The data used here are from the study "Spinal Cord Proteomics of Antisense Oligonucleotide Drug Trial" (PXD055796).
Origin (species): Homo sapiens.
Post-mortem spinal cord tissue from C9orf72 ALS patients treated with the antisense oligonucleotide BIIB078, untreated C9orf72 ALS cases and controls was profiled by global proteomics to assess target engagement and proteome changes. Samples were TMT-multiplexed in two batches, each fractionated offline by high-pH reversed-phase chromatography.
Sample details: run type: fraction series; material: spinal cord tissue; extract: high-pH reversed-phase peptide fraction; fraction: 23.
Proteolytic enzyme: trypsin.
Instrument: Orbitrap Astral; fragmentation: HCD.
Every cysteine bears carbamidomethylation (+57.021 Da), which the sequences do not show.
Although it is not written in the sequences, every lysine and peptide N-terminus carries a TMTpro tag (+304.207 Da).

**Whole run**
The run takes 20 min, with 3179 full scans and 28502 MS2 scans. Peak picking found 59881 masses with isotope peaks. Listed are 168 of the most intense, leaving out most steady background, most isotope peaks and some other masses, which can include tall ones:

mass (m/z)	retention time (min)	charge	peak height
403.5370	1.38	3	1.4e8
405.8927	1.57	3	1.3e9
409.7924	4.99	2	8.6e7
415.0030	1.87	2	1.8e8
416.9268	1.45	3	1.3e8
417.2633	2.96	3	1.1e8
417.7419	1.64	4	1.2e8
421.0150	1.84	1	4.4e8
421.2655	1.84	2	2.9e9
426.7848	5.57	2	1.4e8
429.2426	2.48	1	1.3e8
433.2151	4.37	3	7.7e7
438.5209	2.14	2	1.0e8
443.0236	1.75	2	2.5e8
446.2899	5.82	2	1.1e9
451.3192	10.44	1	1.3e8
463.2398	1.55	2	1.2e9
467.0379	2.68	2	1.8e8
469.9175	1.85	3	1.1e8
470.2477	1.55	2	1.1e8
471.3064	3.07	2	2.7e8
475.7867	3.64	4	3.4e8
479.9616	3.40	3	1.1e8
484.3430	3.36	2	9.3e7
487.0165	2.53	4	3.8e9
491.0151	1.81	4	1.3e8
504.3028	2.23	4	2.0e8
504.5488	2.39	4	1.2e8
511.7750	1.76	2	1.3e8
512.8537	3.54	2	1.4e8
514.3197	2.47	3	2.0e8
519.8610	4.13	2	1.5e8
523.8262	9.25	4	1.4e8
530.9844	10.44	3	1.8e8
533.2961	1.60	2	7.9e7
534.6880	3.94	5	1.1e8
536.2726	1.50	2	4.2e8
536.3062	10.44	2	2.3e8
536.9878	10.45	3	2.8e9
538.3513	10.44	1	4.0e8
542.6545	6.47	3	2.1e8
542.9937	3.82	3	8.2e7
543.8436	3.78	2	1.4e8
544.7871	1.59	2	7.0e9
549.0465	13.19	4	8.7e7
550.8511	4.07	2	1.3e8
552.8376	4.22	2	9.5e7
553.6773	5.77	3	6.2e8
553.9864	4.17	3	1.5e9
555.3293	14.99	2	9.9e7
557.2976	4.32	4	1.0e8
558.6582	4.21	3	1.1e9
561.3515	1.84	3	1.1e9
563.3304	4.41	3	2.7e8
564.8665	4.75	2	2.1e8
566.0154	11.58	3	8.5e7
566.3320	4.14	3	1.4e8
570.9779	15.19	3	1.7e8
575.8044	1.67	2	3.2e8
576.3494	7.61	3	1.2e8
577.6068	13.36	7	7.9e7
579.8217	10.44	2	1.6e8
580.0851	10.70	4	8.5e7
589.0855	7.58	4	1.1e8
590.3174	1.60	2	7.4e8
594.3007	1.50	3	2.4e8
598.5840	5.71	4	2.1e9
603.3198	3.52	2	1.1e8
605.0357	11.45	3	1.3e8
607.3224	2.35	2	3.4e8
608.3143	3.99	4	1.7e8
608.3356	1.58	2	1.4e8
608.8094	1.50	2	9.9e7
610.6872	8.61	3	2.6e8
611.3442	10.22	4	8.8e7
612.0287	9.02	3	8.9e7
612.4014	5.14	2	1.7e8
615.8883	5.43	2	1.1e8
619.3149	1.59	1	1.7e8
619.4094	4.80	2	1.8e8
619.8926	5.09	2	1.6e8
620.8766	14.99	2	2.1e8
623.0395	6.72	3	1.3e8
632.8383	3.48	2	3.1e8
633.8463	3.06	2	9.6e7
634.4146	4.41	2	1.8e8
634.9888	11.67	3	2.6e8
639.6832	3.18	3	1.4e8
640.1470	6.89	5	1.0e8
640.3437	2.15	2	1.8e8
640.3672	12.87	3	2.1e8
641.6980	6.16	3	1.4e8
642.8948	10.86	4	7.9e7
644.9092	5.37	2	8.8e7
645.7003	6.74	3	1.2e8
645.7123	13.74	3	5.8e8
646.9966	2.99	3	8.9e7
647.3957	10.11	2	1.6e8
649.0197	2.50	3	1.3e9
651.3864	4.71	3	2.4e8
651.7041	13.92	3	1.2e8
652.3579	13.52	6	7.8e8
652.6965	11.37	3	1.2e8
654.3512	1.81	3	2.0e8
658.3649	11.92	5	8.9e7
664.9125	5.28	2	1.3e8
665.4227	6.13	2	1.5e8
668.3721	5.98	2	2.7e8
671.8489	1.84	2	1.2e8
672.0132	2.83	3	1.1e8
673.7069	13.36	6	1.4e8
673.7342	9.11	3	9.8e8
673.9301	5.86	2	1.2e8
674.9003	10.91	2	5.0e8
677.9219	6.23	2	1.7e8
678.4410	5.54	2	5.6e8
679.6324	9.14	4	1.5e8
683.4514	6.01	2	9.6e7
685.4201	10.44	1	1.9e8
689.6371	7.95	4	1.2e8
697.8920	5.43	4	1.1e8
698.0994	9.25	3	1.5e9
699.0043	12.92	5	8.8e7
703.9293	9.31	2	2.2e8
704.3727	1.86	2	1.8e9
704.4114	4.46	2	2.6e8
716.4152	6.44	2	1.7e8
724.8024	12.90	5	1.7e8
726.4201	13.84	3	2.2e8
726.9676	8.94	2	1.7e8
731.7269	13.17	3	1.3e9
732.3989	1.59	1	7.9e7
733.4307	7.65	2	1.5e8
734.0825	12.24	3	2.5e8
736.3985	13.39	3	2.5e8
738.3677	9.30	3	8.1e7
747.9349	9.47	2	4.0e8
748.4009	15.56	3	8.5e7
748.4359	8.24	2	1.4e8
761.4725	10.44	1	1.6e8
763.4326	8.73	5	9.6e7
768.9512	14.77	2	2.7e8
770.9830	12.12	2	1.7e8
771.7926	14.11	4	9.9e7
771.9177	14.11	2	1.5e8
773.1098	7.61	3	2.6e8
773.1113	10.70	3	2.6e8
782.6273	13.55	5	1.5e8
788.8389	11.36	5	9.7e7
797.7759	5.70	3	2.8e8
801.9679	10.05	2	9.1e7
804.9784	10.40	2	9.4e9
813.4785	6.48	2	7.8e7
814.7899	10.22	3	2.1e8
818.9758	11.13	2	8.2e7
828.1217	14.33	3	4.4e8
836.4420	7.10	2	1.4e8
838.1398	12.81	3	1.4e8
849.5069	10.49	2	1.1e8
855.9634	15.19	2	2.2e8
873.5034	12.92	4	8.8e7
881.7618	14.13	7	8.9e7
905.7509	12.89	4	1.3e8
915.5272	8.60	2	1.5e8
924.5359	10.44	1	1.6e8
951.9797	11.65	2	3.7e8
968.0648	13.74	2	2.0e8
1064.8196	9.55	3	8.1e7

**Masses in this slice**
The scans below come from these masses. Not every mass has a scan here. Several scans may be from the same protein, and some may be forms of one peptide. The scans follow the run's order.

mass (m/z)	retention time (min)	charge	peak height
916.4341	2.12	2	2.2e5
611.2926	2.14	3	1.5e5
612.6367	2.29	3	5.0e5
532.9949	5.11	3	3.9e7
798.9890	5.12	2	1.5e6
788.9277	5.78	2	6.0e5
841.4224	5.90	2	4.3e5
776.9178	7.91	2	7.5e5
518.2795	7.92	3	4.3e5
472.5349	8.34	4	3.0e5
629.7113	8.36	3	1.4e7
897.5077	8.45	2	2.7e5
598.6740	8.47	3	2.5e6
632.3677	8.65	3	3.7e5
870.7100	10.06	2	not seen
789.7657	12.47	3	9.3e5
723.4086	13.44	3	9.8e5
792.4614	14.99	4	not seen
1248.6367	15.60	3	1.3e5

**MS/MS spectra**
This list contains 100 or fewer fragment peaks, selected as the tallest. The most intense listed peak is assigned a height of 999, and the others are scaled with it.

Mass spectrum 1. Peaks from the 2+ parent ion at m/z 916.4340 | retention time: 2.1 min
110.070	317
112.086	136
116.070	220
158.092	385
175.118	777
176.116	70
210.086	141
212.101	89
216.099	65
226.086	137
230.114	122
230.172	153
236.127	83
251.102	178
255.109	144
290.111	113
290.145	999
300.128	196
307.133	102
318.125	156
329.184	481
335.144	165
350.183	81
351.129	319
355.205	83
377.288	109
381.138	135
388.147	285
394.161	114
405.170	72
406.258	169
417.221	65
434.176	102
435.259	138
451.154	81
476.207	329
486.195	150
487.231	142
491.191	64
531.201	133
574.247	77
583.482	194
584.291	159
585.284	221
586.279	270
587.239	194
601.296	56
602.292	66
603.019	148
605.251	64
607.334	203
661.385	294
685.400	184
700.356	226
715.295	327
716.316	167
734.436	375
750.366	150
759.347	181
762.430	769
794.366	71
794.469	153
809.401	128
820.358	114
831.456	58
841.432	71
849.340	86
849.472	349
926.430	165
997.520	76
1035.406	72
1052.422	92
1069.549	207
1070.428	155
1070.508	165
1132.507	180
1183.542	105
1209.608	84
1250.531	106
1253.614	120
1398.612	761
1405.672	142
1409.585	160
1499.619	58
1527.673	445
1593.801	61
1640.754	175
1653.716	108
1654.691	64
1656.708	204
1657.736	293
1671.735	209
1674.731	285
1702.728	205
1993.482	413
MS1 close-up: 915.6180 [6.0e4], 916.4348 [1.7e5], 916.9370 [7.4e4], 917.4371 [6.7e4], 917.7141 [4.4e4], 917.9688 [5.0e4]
ID: ETNISYSQEADDR (99%)
From: Alkyldihydroxyacetonephosphate synthase, peroxisomal (AGPS, O00116)
Annotation: {"112.086": "imm(R-NH3)", "158.092": "y1-NH3", "175.118": "y1", "290.145": "y2", "329.184": "TNI internal", "388.147": "y3-NH3", "405.170": "y3", "406.258": "a1", "476.207": "y4", "587.239": "y5-H2O", "605.251": "y5", "715.295": "y6-H2O", "734.436": "a4", "762.430": "b4", "820.358": "y7", "831.456": "b5-H2O", "849.472": "b5", "1052.422": "y9-H2O", "1070.428": "y9", "1183.542": "y10", "1209.608": "b8-H2O", "1398.612": "y12", "1640.754": "b12-NH3", "1657.736": "b12"}

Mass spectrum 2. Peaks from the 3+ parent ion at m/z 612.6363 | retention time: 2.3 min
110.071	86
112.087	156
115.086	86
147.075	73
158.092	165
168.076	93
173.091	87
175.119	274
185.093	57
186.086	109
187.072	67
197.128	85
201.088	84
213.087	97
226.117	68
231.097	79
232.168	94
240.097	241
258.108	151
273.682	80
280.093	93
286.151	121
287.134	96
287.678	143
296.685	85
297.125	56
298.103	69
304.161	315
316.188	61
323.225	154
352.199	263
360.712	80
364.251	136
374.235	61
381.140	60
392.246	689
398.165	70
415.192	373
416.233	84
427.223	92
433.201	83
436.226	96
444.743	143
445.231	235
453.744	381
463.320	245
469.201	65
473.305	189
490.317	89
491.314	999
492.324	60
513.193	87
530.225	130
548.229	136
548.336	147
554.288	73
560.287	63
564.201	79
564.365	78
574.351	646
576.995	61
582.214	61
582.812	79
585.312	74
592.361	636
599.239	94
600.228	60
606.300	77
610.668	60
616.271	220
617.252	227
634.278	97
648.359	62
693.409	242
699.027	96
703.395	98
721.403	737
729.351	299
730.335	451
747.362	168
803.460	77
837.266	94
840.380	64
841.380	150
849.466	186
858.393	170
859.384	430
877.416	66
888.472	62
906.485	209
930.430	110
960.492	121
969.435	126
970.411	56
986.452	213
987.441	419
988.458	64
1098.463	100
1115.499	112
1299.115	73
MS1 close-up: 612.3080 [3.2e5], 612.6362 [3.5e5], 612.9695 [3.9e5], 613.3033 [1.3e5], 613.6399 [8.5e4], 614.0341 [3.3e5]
ID: unknown

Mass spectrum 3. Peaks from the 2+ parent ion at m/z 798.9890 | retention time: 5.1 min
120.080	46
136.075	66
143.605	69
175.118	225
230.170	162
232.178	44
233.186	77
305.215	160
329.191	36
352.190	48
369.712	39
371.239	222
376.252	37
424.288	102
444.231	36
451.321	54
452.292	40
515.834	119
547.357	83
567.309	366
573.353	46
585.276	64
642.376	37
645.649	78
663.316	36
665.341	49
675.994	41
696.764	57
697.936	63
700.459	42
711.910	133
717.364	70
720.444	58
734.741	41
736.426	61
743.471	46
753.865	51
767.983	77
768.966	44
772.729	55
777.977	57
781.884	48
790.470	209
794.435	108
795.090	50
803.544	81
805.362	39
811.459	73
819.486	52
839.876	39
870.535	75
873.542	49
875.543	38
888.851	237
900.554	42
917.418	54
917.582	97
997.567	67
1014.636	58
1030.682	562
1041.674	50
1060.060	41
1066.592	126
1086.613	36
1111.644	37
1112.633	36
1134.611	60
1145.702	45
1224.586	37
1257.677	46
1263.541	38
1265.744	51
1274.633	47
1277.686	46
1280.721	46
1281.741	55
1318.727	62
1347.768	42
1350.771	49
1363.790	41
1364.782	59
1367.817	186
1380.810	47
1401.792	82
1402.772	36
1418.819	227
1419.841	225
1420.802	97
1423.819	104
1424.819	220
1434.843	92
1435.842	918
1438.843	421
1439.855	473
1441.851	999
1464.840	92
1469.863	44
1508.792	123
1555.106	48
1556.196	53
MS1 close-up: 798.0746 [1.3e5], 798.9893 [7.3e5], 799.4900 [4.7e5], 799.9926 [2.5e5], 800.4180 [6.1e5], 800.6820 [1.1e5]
ID: FDLNKPVR (99%)
From: Rabankyrin-5 (ANKFY1, Q9P2R3)
Annotation: {"120.080": "imm(F)", "175.118": "y1", "305.215": "intact tag", "371.239": "y3", "424.288": "a1", "452.292": "b1", "515.834": "y6++", "567.309": "b2", "573.353": "y7++", "743.471": "NKPV internal", "790.470": "parent-NH3++", "794.435": "b4", "803.544": "y4", "900.554": "y5-NH3", "917.582": "y5", "1030.682": "y6", "1145.702": "y7"}

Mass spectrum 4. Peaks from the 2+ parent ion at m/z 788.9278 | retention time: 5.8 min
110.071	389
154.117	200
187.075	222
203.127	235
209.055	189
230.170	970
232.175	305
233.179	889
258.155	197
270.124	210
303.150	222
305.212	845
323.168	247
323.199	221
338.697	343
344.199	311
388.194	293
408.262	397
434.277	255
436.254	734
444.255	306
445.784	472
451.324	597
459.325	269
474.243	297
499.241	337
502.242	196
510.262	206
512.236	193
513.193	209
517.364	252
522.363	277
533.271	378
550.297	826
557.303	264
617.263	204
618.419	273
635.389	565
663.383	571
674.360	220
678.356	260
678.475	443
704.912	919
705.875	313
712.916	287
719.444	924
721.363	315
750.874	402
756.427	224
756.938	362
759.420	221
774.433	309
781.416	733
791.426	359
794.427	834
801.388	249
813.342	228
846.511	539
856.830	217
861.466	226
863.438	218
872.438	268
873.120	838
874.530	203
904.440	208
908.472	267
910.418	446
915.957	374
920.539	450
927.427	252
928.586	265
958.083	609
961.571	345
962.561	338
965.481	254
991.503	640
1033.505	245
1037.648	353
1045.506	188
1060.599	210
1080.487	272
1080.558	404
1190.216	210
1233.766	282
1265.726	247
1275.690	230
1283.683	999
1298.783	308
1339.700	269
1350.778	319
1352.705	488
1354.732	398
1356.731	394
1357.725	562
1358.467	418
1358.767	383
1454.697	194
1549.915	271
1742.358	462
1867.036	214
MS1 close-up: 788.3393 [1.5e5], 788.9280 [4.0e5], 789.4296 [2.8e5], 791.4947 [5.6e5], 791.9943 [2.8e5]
ID: MNLMNM(ox)AK (90%)
From: Protein RUFY3 (RUFY3, Q7L099)
Annotation: {"408.262": "a1", "436.254": "b1", "451.324": "y1", "522.363": "y2", "533.271": "b2-NH3", "550.297": "b2", "635.389": "a3", "663.383": "b3", "719.444": "y4-CH4SO", "756.938": "parent-CH4SO++", "794.427": "b4", "908.472": "b5", "991.503": "b6-CH4SO"}

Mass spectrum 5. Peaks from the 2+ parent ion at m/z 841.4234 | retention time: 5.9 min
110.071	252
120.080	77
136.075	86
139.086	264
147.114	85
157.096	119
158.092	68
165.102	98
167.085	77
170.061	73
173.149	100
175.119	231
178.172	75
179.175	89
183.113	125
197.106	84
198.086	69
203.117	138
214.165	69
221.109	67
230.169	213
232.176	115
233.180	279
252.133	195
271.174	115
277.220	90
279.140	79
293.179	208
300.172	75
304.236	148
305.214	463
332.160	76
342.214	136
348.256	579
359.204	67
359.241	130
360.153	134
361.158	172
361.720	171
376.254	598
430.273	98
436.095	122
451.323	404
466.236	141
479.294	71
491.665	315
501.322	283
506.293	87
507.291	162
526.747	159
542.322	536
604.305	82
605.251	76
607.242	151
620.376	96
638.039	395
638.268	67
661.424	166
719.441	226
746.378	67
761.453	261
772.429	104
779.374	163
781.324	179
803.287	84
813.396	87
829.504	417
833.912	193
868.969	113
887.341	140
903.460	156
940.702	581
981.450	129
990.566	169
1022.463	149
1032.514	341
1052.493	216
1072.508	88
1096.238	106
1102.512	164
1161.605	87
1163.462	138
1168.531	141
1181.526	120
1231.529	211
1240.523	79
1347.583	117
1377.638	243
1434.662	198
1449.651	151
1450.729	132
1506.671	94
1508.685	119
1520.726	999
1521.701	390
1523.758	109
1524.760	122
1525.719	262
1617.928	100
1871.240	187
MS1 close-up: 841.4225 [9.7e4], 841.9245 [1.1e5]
ID: SEEEMAAEAAALR (90%)
From: Bis(5'-adenosyl)-triphosphatase (FHIT, P49789)
Annotation: {"158.092": "y1-NH3", "175.119": "y1", "271.174": "y2-NH3", "305.214": "intact tag", "342.214": "y3-NH3", "359.241": "y3", "430.273": "y4", "501.322": "y5", "772.429": "y8", "779.374": "b4", "903.460": "y9", "981.450": "b6", "1032.514": "y10", "1052.493": "b7", "1181.526": "b8"}

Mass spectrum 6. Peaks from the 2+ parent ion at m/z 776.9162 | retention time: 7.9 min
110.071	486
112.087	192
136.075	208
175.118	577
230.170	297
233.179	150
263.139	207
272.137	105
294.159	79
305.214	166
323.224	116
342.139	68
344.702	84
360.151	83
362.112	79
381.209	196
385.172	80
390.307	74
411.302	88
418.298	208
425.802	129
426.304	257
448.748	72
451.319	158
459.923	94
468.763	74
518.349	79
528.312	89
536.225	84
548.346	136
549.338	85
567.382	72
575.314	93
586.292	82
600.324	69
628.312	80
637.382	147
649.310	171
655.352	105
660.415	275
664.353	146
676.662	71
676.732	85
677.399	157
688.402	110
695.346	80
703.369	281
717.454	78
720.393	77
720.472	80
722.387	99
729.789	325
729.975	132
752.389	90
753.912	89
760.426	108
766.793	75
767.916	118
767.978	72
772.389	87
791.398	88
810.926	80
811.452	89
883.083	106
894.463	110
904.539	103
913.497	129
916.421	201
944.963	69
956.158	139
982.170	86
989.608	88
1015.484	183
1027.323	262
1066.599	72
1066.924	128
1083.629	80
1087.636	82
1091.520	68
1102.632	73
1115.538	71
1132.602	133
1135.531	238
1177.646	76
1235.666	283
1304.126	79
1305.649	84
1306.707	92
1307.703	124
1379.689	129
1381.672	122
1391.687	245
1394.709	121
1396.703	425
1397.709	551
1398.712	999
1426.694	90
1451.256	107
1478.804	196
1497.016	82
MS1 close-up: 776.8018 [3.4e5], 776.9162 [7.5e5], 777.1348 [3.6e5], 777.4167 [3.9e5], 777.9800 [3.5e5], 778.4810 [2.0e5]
ID: LMQLNLCSNR (90%)
From: Osteomodulin (OMD, Q99983)
Annotation: {"112.087": "imm(R-NH3)", "175.118": "y1", "272.137": "y2-NH3", "305.214": "intact tag", "390.307": "a1", "418.298": "b1", "536.225": "y4", "549.338": "b2", "649.310": "y5", "677.399": "b3", "767.916": "parent-H2O++", "904.539": "b5", "1135.531": "y9", "1177.646": "b7"}

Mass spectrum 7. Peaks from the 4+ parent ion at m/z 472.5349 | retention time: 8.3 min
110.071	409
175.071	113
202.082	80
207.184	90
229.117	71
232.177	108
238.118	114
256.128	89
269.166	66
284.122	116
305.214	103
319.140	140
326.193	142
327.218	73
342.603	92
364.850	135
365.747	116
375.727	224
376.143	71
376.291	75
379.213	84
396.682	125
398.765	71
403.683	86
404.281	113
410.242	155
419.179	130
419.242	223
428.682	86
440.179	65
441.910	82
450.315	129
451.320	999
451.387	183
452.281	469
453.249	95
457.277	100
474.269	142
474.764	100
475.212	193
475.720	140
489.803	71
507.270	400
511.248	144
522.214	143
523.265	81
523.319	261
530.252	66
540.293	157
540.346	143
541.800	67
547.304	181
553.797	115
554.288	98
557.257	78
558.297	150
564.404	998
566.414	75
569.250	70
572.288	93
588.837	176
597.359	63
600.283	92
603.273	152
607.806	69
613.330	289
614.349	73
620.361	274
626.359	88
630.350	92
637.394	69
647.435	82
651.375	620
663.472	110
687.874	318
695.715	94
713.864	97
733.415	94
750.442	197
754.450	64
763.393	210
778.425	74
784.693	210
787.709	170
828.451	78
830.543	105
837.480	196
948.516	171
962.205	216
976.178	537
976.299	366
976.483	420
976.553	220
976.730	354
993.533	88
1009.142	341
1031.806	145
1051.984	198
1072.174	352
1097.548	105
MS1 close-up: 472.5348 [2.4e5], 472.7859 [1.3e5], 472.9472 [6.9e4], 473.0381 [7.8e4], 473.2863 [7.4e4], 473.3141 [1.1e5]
ID: FAQVSSSNVVLK (99%)
From: Uncharacterized protein C1orf198 (C1orf198, Q9H425)
Annotation: {"305.214": "intact tag", "376.143": "SSSN internal", "451.320": "y1", "452.281": "b1", "523.319": "b2", "564.404": "y2", "651.375": "b3", "663.472": "y3", "733.415": "b4-NH3", "750.442": "b4", "837.480": "b5", "993.533": "b7-H2O"}

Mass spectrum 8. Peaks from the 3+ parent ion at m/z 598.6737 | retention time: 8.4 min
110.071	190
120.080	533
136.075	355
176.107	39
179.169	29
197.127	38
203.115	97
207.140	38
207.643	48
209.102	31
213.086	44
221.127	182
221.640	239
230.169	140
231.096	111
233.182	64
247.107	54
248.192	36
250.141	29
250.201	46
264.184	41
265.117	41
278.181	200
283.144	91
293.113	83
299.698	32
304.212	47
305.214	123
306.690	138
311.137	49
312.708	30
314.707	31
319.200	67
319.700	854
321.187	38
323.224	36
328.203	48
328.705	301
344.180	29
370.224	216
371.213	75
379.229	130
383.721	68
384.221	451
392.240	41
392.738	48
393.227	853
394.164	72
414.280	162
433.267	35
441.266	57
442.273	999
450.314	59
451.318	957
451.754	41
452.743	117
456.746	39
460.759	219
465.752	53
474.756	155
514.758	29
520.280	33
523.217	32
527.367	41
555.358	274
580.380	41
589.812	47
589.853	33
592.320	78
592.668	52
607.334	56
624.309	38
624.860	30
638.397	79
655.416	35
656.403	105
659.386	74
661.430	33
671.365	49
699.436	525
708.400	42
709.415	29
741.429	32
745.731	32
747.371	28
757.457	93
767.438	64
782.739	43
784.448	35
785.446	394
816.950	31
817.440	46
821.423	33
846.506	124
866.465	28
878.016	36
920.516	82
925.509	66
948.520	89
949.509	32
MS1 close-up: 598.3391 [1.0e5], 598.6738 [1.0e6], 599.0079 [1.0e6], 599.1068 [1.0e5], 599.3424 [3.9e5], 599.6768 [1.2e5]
ID: HLTEYFTFK (99%)
From: Protein phosphatase 3 catalytic subunit alpha (PPP3CA, Q08209) (or a close relative)
Annotation: {"110.071": "imm(H)", "120.080": "imm(F)", "136.075": "imm(Y)", "213.086": "TE-H2O internal", "221.640": "b1++", "231.096": "TE internal", "265.117": "EY-CO internal", "278.181": "b2++", "283.144": "YF-CO internal", "293.113": "EY internal", "299.698": "y2++", "305.214": "intact tag", "311.137": "YF internal", "319.700": "b3-H2O++", "328.705": "b3++", "344.180": "LTE internal", "384.221": "b4-H2O++", "393.227": "b4++", "414.280": "a1", "442.273": "b1", "451.318": "y1", "465.752": "b5-H2O++", "474.756": "b5++", "527.367": "a2", "555.358": "b2", "580.380": "y2-H2O", "589.812": "b7-H2O++", "592.668": "parent-H2O+++", "638.397": "b3-H2O", "656.403": "b3", "699.436": "y3", "757.457": "a4", "767.438": "b4-H2O", "785.446": "b4", "846.506": "y4", "920.516": "a5", "948.520": "b5"}

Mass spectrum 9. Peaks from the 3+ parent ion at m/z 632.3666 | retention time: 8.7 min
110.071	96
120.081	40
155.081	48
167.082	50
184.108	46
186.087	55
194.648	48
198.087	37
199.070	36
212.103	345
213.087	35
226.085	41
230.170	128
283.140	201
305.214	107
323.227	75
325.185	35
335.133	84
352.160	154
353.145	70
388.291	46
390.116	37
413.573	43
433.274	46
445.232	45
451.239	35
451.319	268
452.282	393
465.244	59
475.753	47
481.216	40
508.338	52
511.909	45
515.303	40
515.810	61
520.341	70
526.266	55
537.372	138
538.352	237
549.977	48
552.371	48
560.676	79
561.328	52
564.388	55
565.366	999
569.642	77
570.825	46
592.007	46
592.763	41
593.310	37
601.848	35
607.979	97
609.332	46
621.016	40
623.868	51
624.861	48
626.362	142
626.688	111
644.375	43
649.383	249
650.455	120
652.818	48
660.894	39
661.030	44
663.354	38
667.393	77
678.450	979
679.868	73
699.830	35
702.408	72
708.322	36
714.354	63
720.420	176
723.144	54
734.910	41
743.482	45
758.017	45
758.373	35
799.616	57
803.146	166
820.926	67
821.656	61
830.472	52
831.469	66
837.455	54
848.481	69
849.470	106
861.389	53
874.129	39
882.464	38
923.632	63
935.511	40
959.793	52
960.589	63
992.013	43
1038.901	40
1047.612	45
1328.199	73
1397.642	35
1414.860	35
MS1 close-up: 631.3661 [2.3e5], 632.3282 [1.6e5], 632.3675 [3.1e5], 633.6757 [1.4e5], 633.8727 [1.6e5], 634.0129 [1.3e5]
ID: FLIPNASQAE(-h2o)SK (80%); anything else (20%)
From: 14-3-3 protein zeta/delta (YWHAZ, P63104), if the peptide is right
Annotation: {"120.081": "imm(F)", "184.108": "PN-CO internal", "186.087": "NA internal", "199.070": "E(-h2o)S internal", "212.103": "PN internal", "283.140": "PNA internal", "305.214": "intact tag", "325.185": "IPN internal", "451.319": "y1", "452.282": "b1", "520.341": "y2-H2O", "537.372": "a2", "538.352": "y2", "565.366": "b2", "609.332": "y9++", "626.362": "parent-H2O+++", "626.688": "parent-NH3+++", "649.383": "y3", "650.455": "a3", "678.450": "b3", "702.408": "y4-H2O", "720.420": "y4", "830.472": "y5-H2O", "848.481": "y5", "935.511": "y6", "960.589": "b6", "1047.612": "b7"}

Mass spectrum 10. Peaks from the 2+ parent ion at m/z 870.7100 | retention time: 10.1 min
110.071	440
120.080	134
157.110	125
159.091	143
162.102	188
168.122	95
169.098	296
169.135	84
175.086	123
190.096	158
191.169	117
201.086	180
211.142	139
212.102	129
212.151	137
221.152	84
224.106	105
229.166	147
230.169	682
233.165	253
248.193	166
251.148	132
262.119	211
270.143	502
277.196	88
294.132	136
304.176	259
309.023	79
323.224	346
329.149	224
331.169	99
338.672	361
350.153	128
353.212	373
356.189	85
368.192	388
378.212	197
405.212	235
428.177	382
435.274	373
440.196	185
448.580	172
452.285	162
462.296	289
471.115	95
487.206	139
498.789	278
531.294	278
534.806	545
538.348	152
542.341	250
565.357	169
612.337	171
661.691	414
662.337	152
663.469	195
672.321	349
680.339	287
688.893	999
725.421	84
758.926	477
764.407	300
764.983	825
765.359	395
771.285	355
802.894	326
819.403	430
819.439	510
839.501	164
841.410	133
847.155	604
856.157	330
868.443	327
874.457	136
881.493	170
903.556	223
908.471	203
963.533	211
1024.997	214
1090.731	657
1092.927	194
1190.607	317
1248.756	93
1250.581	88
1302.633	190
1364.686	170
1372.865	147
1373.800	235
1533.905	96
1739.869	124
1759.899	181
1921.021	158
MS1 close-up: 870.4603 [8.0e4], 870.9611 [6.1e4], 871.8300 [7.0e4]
ID: no peptide assigned

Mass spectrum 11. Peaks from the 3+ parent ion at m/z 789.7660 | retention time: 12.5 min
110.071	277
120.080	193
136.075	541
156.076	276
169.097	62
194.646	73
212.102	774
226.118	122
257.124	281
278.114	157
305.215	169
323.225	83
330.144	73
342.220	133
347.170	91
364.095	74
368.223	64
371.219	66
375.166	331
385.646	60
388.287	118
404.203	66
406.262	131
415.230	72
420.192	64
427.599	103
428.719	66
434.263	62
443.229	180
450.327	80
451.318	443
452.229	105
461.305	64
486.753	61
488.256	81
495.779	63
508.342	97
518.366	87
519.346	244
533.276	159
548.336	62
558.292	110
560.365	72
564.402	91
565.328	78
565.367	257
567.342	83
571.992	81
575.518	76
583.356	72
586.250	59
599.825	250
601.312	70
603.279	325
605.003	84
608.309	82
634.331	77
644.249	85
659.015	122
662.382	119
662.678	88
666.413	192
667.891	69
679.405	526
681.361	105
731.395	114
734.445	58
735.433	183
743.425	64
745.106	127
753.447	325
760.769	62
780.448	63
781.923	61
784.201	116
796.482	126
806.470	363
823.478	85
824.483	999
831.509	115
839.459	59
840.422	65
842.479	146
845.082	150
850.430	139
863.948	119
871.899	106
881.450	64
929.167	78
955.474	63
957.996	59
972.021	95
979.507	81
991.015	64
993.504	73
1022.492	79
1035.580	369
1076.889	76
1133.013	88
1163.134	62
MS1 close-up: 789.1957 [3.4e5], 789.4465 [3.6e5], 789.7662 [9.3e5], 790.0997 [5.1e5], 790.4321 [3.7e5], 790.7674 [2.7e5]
ID: TIFSAPNYLDVYNNK (99%)
From: Protein phosphatase 3 catalytic subunit alpha (PPP3CA, Q08209) (or a close relative)
Annotation: {"120.080": "imm(F)", "136.075": "imm(Y)", "305.215": "intact tag", "375.166": "PNY internal", "406.262": "b1", "451.318": "y1", "519.346": "b2", "548.336": "y2-NH3", "565.367": "y2", "603.279": "PNYLD internal", "662.382": "y3-NH3", "666.413": "b3", "679.405": "y3", "735.433": "b4-H2O", "753.447": "b4", "806.470": "b5-H2O", "824.483": "b5", "1035.580": "b7"}

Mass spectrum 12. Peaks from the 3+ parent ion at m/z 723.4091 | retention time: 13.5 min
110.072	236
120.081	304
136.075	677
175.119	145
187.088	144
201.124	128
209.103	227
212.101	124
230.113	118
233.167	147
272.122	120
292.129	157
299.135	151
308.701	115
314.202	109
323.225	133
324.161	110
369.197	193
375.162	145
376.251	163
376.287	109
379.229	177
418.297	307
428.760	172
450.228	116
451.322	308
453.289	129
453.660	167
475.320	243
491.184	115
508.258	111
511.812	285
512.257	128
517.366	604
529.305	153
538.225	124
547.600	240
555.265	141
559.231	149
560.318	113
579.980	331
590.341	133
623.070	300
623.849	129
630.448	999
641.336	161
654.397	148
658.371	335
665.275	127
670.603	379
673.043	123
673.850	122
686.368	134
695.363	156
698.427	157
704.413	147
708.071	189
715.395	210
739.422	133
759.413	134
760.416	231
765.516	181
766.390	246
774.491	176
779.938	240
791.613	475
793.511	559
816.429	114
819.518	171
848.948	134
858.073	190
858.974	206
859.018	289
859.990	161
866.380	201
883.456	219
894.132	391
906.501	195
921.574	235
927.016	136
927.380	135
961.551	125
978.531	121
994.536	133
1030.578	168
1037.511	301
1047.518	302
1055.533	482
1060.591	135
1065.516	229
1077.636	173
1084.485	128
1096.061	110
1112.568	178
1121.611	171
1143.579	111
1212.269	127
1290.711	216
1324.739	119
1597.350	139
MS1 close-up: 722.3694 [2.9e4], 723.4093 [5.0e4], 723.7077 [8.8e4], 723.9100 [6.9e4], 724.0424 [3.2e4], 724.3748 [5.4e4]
ID: IVLYQTDASLTPWTVR as its M+1 isotope (99%)
From: Patatin-like phospholipase domain-containing protein 6 (PNPLA6, Q8IY17)
Annotation: {"136.075": "imm(Y)", "175.119": "y1", "418.297": "b1", "517.366": "b2", "630.448": "b3", "641.336": "y5-NH3", "658.371": "y5", "759.413": "y6", "760.416": "y6 13C", "765.516": "a4", "793.511": "b4", "921.574": "b5", "1030.578": "y9"}

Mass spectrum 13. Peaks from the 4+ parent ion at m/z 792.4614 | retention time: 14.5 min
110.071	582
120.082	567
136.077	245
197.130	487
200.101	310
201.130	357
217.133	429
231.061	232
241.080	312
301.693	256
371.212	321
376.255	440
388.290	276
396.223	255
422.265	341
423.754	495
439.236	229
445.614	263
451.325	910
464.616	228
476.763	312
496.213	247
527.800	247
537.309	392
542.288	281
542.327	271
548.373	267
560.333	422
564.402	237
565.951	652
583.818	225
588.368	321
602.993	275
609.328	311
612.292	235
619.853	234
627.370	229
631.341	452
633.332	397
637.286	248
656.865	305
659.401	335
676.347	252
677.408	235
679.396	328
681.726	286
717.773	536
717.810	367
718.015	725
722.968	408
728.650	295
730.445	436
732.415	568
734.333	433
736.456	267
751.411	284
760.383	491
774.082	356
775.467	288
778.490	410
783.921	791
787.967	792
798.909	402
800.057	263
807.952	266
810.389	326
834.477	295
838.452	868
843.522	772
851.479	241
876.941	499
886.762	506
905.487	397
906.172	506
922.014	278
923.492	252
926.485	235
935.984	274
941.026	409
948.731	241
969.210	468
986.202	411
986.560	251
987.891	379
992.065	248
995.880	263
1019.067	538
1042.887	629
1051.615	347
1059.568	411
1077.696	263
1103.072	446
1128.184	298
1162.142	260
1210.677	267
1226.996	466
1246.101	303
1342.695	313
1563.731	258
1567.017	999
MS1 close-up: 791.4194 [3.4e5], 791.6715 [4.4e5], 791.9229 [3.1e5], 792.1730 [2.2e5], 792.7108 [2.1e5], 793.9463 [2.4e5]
ID: APSVALPVAQVPTDPGHFSVLLDVK as its M+1 isotope (75%); anything else (25%)
From: Heat shock protein beta-6 (HSPB6, O14558), if the peptide is right
Annotation: {"110.071": "imm(H)", "120.082": "imm(F)", "376.255": "b1", "451.325": "y1", "542.327": "b3-H2O", "560.333": "b3", "659.401": "b4", "730.445": "b5", "778.490": "y4", "787.967": "parent-NH3++++", "843.522": "b6", "1077.696": "y7", "1162.142": "y19++"}

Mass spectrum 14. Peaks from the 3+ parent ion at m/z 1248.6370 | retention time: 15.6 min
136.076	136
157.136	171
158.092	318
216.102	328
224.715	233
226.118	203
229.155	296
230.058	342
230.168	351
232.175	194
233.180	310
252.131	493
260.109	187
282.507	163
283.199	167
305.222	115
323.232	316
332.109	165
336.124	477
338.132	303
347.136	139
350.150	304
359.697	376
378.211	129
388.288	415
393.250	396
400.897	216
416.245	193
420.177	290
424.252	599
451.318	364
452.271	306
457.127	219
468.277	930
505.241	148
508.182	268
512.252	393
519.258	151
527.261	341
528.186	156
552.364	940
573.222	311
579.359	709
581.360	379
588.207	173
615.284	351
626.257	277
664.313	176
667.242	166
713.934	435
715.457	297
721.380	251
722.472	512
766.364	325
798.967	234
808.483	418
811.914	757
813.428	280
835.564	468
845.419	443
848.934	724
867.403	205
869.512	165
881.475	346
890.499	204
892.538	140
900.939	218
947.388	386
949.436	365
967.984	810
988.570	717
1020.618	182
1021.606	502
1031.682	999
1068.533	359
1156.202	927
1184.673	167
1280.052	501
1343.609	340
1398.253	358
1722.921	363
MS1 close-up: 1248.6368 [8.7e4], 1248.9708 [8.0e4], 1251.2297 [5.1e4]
ID: YLPTIQSCWNYGFSCSSDELPVLGLTK (90%)
From: Galectin-3-binding protein (LGALS3BP, Q08380)
Annotation: {"136.076": "imm(Y)", "451.318": "y1", "468.277": "b1", "552.364": "y2", "581.360": "b2", "722.472": "y4", "835.564": "y5", "892.538": "b5", "1020.618": "b6", "1031.682": "y7", "1722.921": "y13"}

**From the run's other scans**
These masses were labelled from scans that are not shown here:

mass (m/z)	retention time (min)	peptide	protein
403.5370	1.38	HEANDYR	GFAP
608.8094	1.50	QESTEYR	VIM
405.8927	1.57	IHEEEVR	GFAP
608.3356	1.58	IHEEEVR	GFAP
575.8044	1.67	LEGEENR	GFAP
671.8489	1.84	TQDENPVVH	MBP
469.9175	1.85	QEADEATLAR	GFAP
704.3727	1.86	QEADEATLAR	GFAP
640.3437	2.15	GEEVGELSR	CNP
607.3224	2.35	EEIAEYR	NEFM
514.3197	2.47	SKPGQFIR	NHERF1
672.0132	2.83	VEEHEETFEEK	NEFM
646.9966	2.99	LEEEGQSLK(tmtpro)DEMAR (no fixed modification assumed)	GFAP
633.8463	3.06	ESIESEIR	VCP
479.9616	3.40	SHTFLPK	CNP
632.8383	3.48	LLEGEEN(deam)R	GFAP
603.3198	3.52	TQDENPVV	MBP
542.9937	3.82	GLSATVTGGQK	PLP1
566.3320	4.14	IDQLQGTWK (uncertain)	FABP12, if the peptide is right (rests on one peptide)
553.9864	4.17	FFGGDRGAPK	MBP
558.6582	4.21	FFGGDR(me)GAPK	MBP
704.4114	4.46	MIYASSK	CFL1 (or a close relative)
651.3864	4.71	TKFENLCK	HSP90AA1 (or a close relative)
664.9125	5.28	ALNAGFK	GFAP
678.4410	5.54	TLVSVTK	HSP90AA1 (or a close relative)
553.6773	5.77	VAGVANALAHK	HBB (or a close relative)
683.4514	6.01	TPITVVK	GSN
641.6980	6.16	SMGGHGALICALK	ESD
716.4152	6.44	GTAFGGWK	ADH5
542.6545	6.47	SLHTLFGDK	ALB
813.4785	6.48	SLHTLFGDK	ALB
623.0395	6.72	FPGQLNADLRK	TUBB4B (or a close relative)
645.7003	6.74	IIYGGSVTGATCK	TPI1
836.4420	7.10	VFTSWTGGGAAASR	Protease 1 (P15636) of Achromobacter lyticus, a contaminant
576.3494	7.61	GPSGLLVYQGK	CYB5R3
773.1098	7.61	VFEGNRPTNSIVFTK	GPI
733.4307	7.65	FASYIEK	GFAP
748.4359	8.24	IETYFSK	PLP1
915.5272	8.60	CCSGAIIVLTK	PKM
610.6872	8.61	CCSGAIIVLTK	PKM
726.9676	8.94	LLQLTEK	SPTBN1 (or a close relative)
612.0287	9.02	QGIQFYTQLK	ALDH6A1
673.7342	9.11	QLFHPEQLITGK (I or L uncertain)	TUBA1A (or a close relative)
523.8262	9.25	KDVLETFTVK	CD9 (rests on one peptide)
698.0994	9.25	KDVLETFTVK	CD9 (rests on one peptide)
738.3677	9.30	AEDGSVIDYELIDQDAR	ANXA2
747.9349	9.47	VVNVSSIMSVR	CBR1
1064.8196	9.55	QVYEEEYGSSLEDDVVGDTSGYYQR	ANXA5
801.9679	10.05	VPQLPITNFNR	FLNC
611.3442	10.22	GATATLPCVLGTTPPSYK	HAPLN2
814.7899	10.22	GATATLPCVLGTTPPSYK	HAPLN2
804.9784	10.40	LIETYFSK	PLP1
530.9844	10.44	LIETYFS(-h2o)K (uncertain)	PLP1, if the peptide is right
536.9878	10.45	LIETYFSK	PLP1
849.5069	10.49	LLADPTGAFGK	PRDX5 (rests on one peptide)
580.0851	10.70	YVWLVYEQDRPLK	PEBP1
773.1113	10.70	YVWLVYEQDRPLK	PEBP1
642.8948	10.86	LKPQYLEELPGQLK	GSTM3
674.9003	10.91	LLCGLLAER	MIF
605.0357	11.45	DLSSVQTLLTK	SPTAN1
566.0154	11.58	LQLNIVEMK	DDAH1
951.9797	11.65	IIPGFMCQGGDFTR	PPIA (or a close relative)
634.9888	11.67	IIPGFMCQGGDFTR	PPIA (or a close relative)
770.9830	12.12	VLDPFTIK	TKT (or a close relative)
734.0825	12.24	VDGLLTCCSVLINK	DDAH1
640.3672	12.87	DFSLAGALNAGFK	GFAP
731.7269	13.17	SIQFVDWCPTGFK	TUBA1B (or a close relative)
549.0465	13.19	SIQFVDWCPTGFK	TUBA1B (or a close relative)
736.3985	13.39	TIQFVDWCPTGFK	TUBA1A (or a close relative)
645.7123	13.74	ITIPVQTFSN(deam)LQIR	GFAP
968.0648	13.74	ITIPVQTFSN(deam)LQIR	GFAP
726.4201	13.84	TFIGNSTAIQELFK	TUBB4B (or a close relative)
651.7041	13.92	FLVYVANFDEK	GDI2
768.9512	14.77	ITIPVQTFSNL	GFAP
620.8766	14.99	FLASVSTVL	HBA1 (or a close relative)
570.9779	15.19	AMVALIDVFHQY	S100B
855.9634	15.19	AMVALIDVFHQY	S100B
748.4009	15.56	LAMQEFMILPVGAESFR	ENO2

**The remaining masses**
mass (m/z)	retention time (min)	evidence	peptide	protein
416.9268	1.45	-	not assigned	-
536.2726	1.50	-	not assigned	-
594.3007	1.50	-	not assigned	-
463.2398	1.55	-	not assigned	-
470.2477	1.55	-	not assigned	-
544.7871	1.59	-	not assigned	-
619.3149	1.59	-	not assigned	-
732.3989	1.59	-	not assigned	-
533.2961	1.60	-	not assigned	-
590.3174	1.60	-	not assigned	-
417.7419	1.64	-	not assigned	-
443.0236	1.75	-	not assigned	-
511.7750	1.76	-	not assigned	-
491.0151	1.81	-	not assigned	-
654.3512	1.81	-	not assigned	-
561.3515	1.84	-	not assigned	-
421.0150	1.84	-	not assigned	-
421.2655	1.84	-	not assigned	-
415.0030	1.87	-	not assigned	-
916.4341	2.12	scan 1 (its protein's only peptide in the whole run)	ETNISYSQEADDR	AGPS (rests on one peptide)
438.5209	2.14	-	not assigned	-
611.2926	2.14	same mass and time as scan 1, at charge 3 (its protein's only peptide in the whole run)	ETNISYSQEADDR	AGPS (rests on one peptide)
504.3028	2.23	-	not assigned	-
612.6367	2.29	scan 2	not assigned	-
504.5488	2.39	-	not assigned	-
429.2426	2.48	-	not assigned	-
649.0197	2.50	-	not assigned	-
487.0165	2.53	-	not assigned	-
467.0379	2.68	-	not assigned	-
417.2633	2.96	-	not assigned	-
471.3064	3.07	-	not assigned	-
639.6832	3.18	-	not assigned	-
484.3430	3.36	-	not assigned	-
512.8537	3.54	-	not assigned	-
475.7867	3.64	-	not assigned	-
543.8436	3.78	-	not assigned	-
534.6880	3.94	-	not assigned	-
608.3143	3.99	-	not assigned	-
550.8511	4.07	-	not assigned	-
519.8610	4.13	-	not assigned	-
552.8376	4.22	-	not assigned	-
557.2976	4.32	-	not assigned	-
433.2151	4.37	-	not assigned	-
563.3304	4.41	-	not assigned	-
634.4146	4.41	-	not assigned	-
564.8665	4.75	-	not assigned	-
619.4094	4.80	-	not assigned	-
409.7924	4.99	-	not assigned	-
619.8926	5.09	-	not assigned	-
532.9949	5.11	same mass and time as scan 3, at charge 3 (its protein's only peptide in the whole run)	FDLNKPVR	ANKFY1 (rests on one peptide)
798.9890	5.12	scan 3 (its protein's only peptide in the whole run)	FDLNKPVR	ANKFY1 (rests on one peptide)
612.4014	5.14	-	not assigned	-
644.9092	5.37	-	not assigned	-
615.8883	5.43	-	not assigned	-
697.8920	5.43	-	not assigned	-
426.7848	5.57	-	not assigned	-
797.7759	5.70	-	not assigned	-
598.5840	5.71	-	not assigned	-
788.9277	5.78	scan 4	MNLMNM(ox)AK	RUFY3
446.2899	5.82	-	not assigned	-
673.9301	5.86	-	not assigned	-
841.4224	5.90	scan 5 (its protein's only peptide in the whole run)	SEEEMAAEAAALR	FHIT (rests on one peptide)
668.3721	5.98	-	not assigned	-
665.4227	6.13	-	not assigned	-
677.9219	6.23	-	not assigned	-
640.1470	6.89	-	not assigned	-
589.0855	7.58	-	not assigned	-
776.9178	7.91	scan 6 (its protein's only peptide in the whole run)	LMQLNLCSNR	OMD (rests on one peptide)
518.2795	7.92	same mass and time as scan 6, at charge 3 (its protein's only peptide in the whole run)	LMQLNLCSNR	OMD (rests on one peptide)
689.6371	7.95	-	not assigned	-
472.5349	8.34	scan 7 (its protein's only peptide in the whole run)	FAQVSSSNVVLK	C1orf198 (rests on one peptide)
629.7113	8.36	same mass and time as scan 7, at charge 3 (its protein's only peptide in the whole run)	FAQVSSSNVVLK	C1orf198 (rests on one peptide)
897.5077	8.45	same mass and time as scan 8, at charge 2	HLTEYFTFK	PPP3CA (or a close relative)
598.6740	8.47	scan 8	HLTEYFTFK	PPP3CA (or a close relative)
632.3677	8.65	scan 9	FLIPNASQAE(-h2o)SK (uncertain)	YWHAZ, if the peptide is right
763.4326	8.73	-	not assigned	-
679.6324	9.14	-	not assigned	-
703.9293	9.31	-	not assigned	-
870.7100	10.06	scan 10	not assigned	-
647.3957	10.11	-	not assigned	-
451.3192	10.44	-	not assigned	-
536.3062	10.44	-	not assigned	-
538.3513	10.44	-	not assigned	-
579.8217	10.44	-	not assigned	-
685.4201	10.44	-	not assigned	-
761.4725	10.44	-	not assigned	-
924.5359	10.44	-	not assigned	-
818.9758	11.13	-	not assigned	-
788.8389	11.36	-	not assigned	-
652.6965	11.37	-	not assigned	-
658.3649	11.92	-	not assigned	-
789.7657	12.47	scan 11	TIFSAPNYLDVYNNK	PPP3CA (or a close relative)
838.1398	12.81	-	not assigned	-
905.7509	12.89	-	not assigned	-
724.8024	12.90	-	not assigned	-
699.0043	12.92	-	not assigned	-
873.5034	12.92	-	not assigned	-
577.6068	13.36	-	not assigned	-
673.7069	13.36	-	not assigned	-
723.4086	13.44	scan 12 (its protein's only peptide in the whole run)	IVLYQTDASLTPWTVR as its M+1 isotope	PNPLA6 (rests on one peptide)
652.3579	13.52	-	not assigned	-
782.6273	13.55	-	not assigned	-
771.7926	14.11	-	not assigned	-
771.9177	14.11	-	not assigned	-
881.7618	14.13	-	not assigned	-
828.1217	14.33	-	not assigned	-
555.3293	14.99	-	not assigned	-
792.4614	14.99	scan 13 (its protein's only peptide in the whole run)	APSVALPVAQVPTDPGHFSVLLDVK as its M+1 isotope (uncertain)	HSPB6, if the peptide is right (rests on one peptide)
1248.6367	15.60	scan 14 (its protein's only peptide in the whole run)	YLPTIQSCWNYGFSCSSDELPVLGLTK	LGALS3BP (rests on one peptide)

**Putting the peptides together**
- Scans 8 and 11: 2 peptides of Protein phosphatase 3 catalytic subunit alpha (PPP3CA, Q08209). These scans cover residues 155-163 and 304-318 of its 521 residues. Each could also come from a close relative.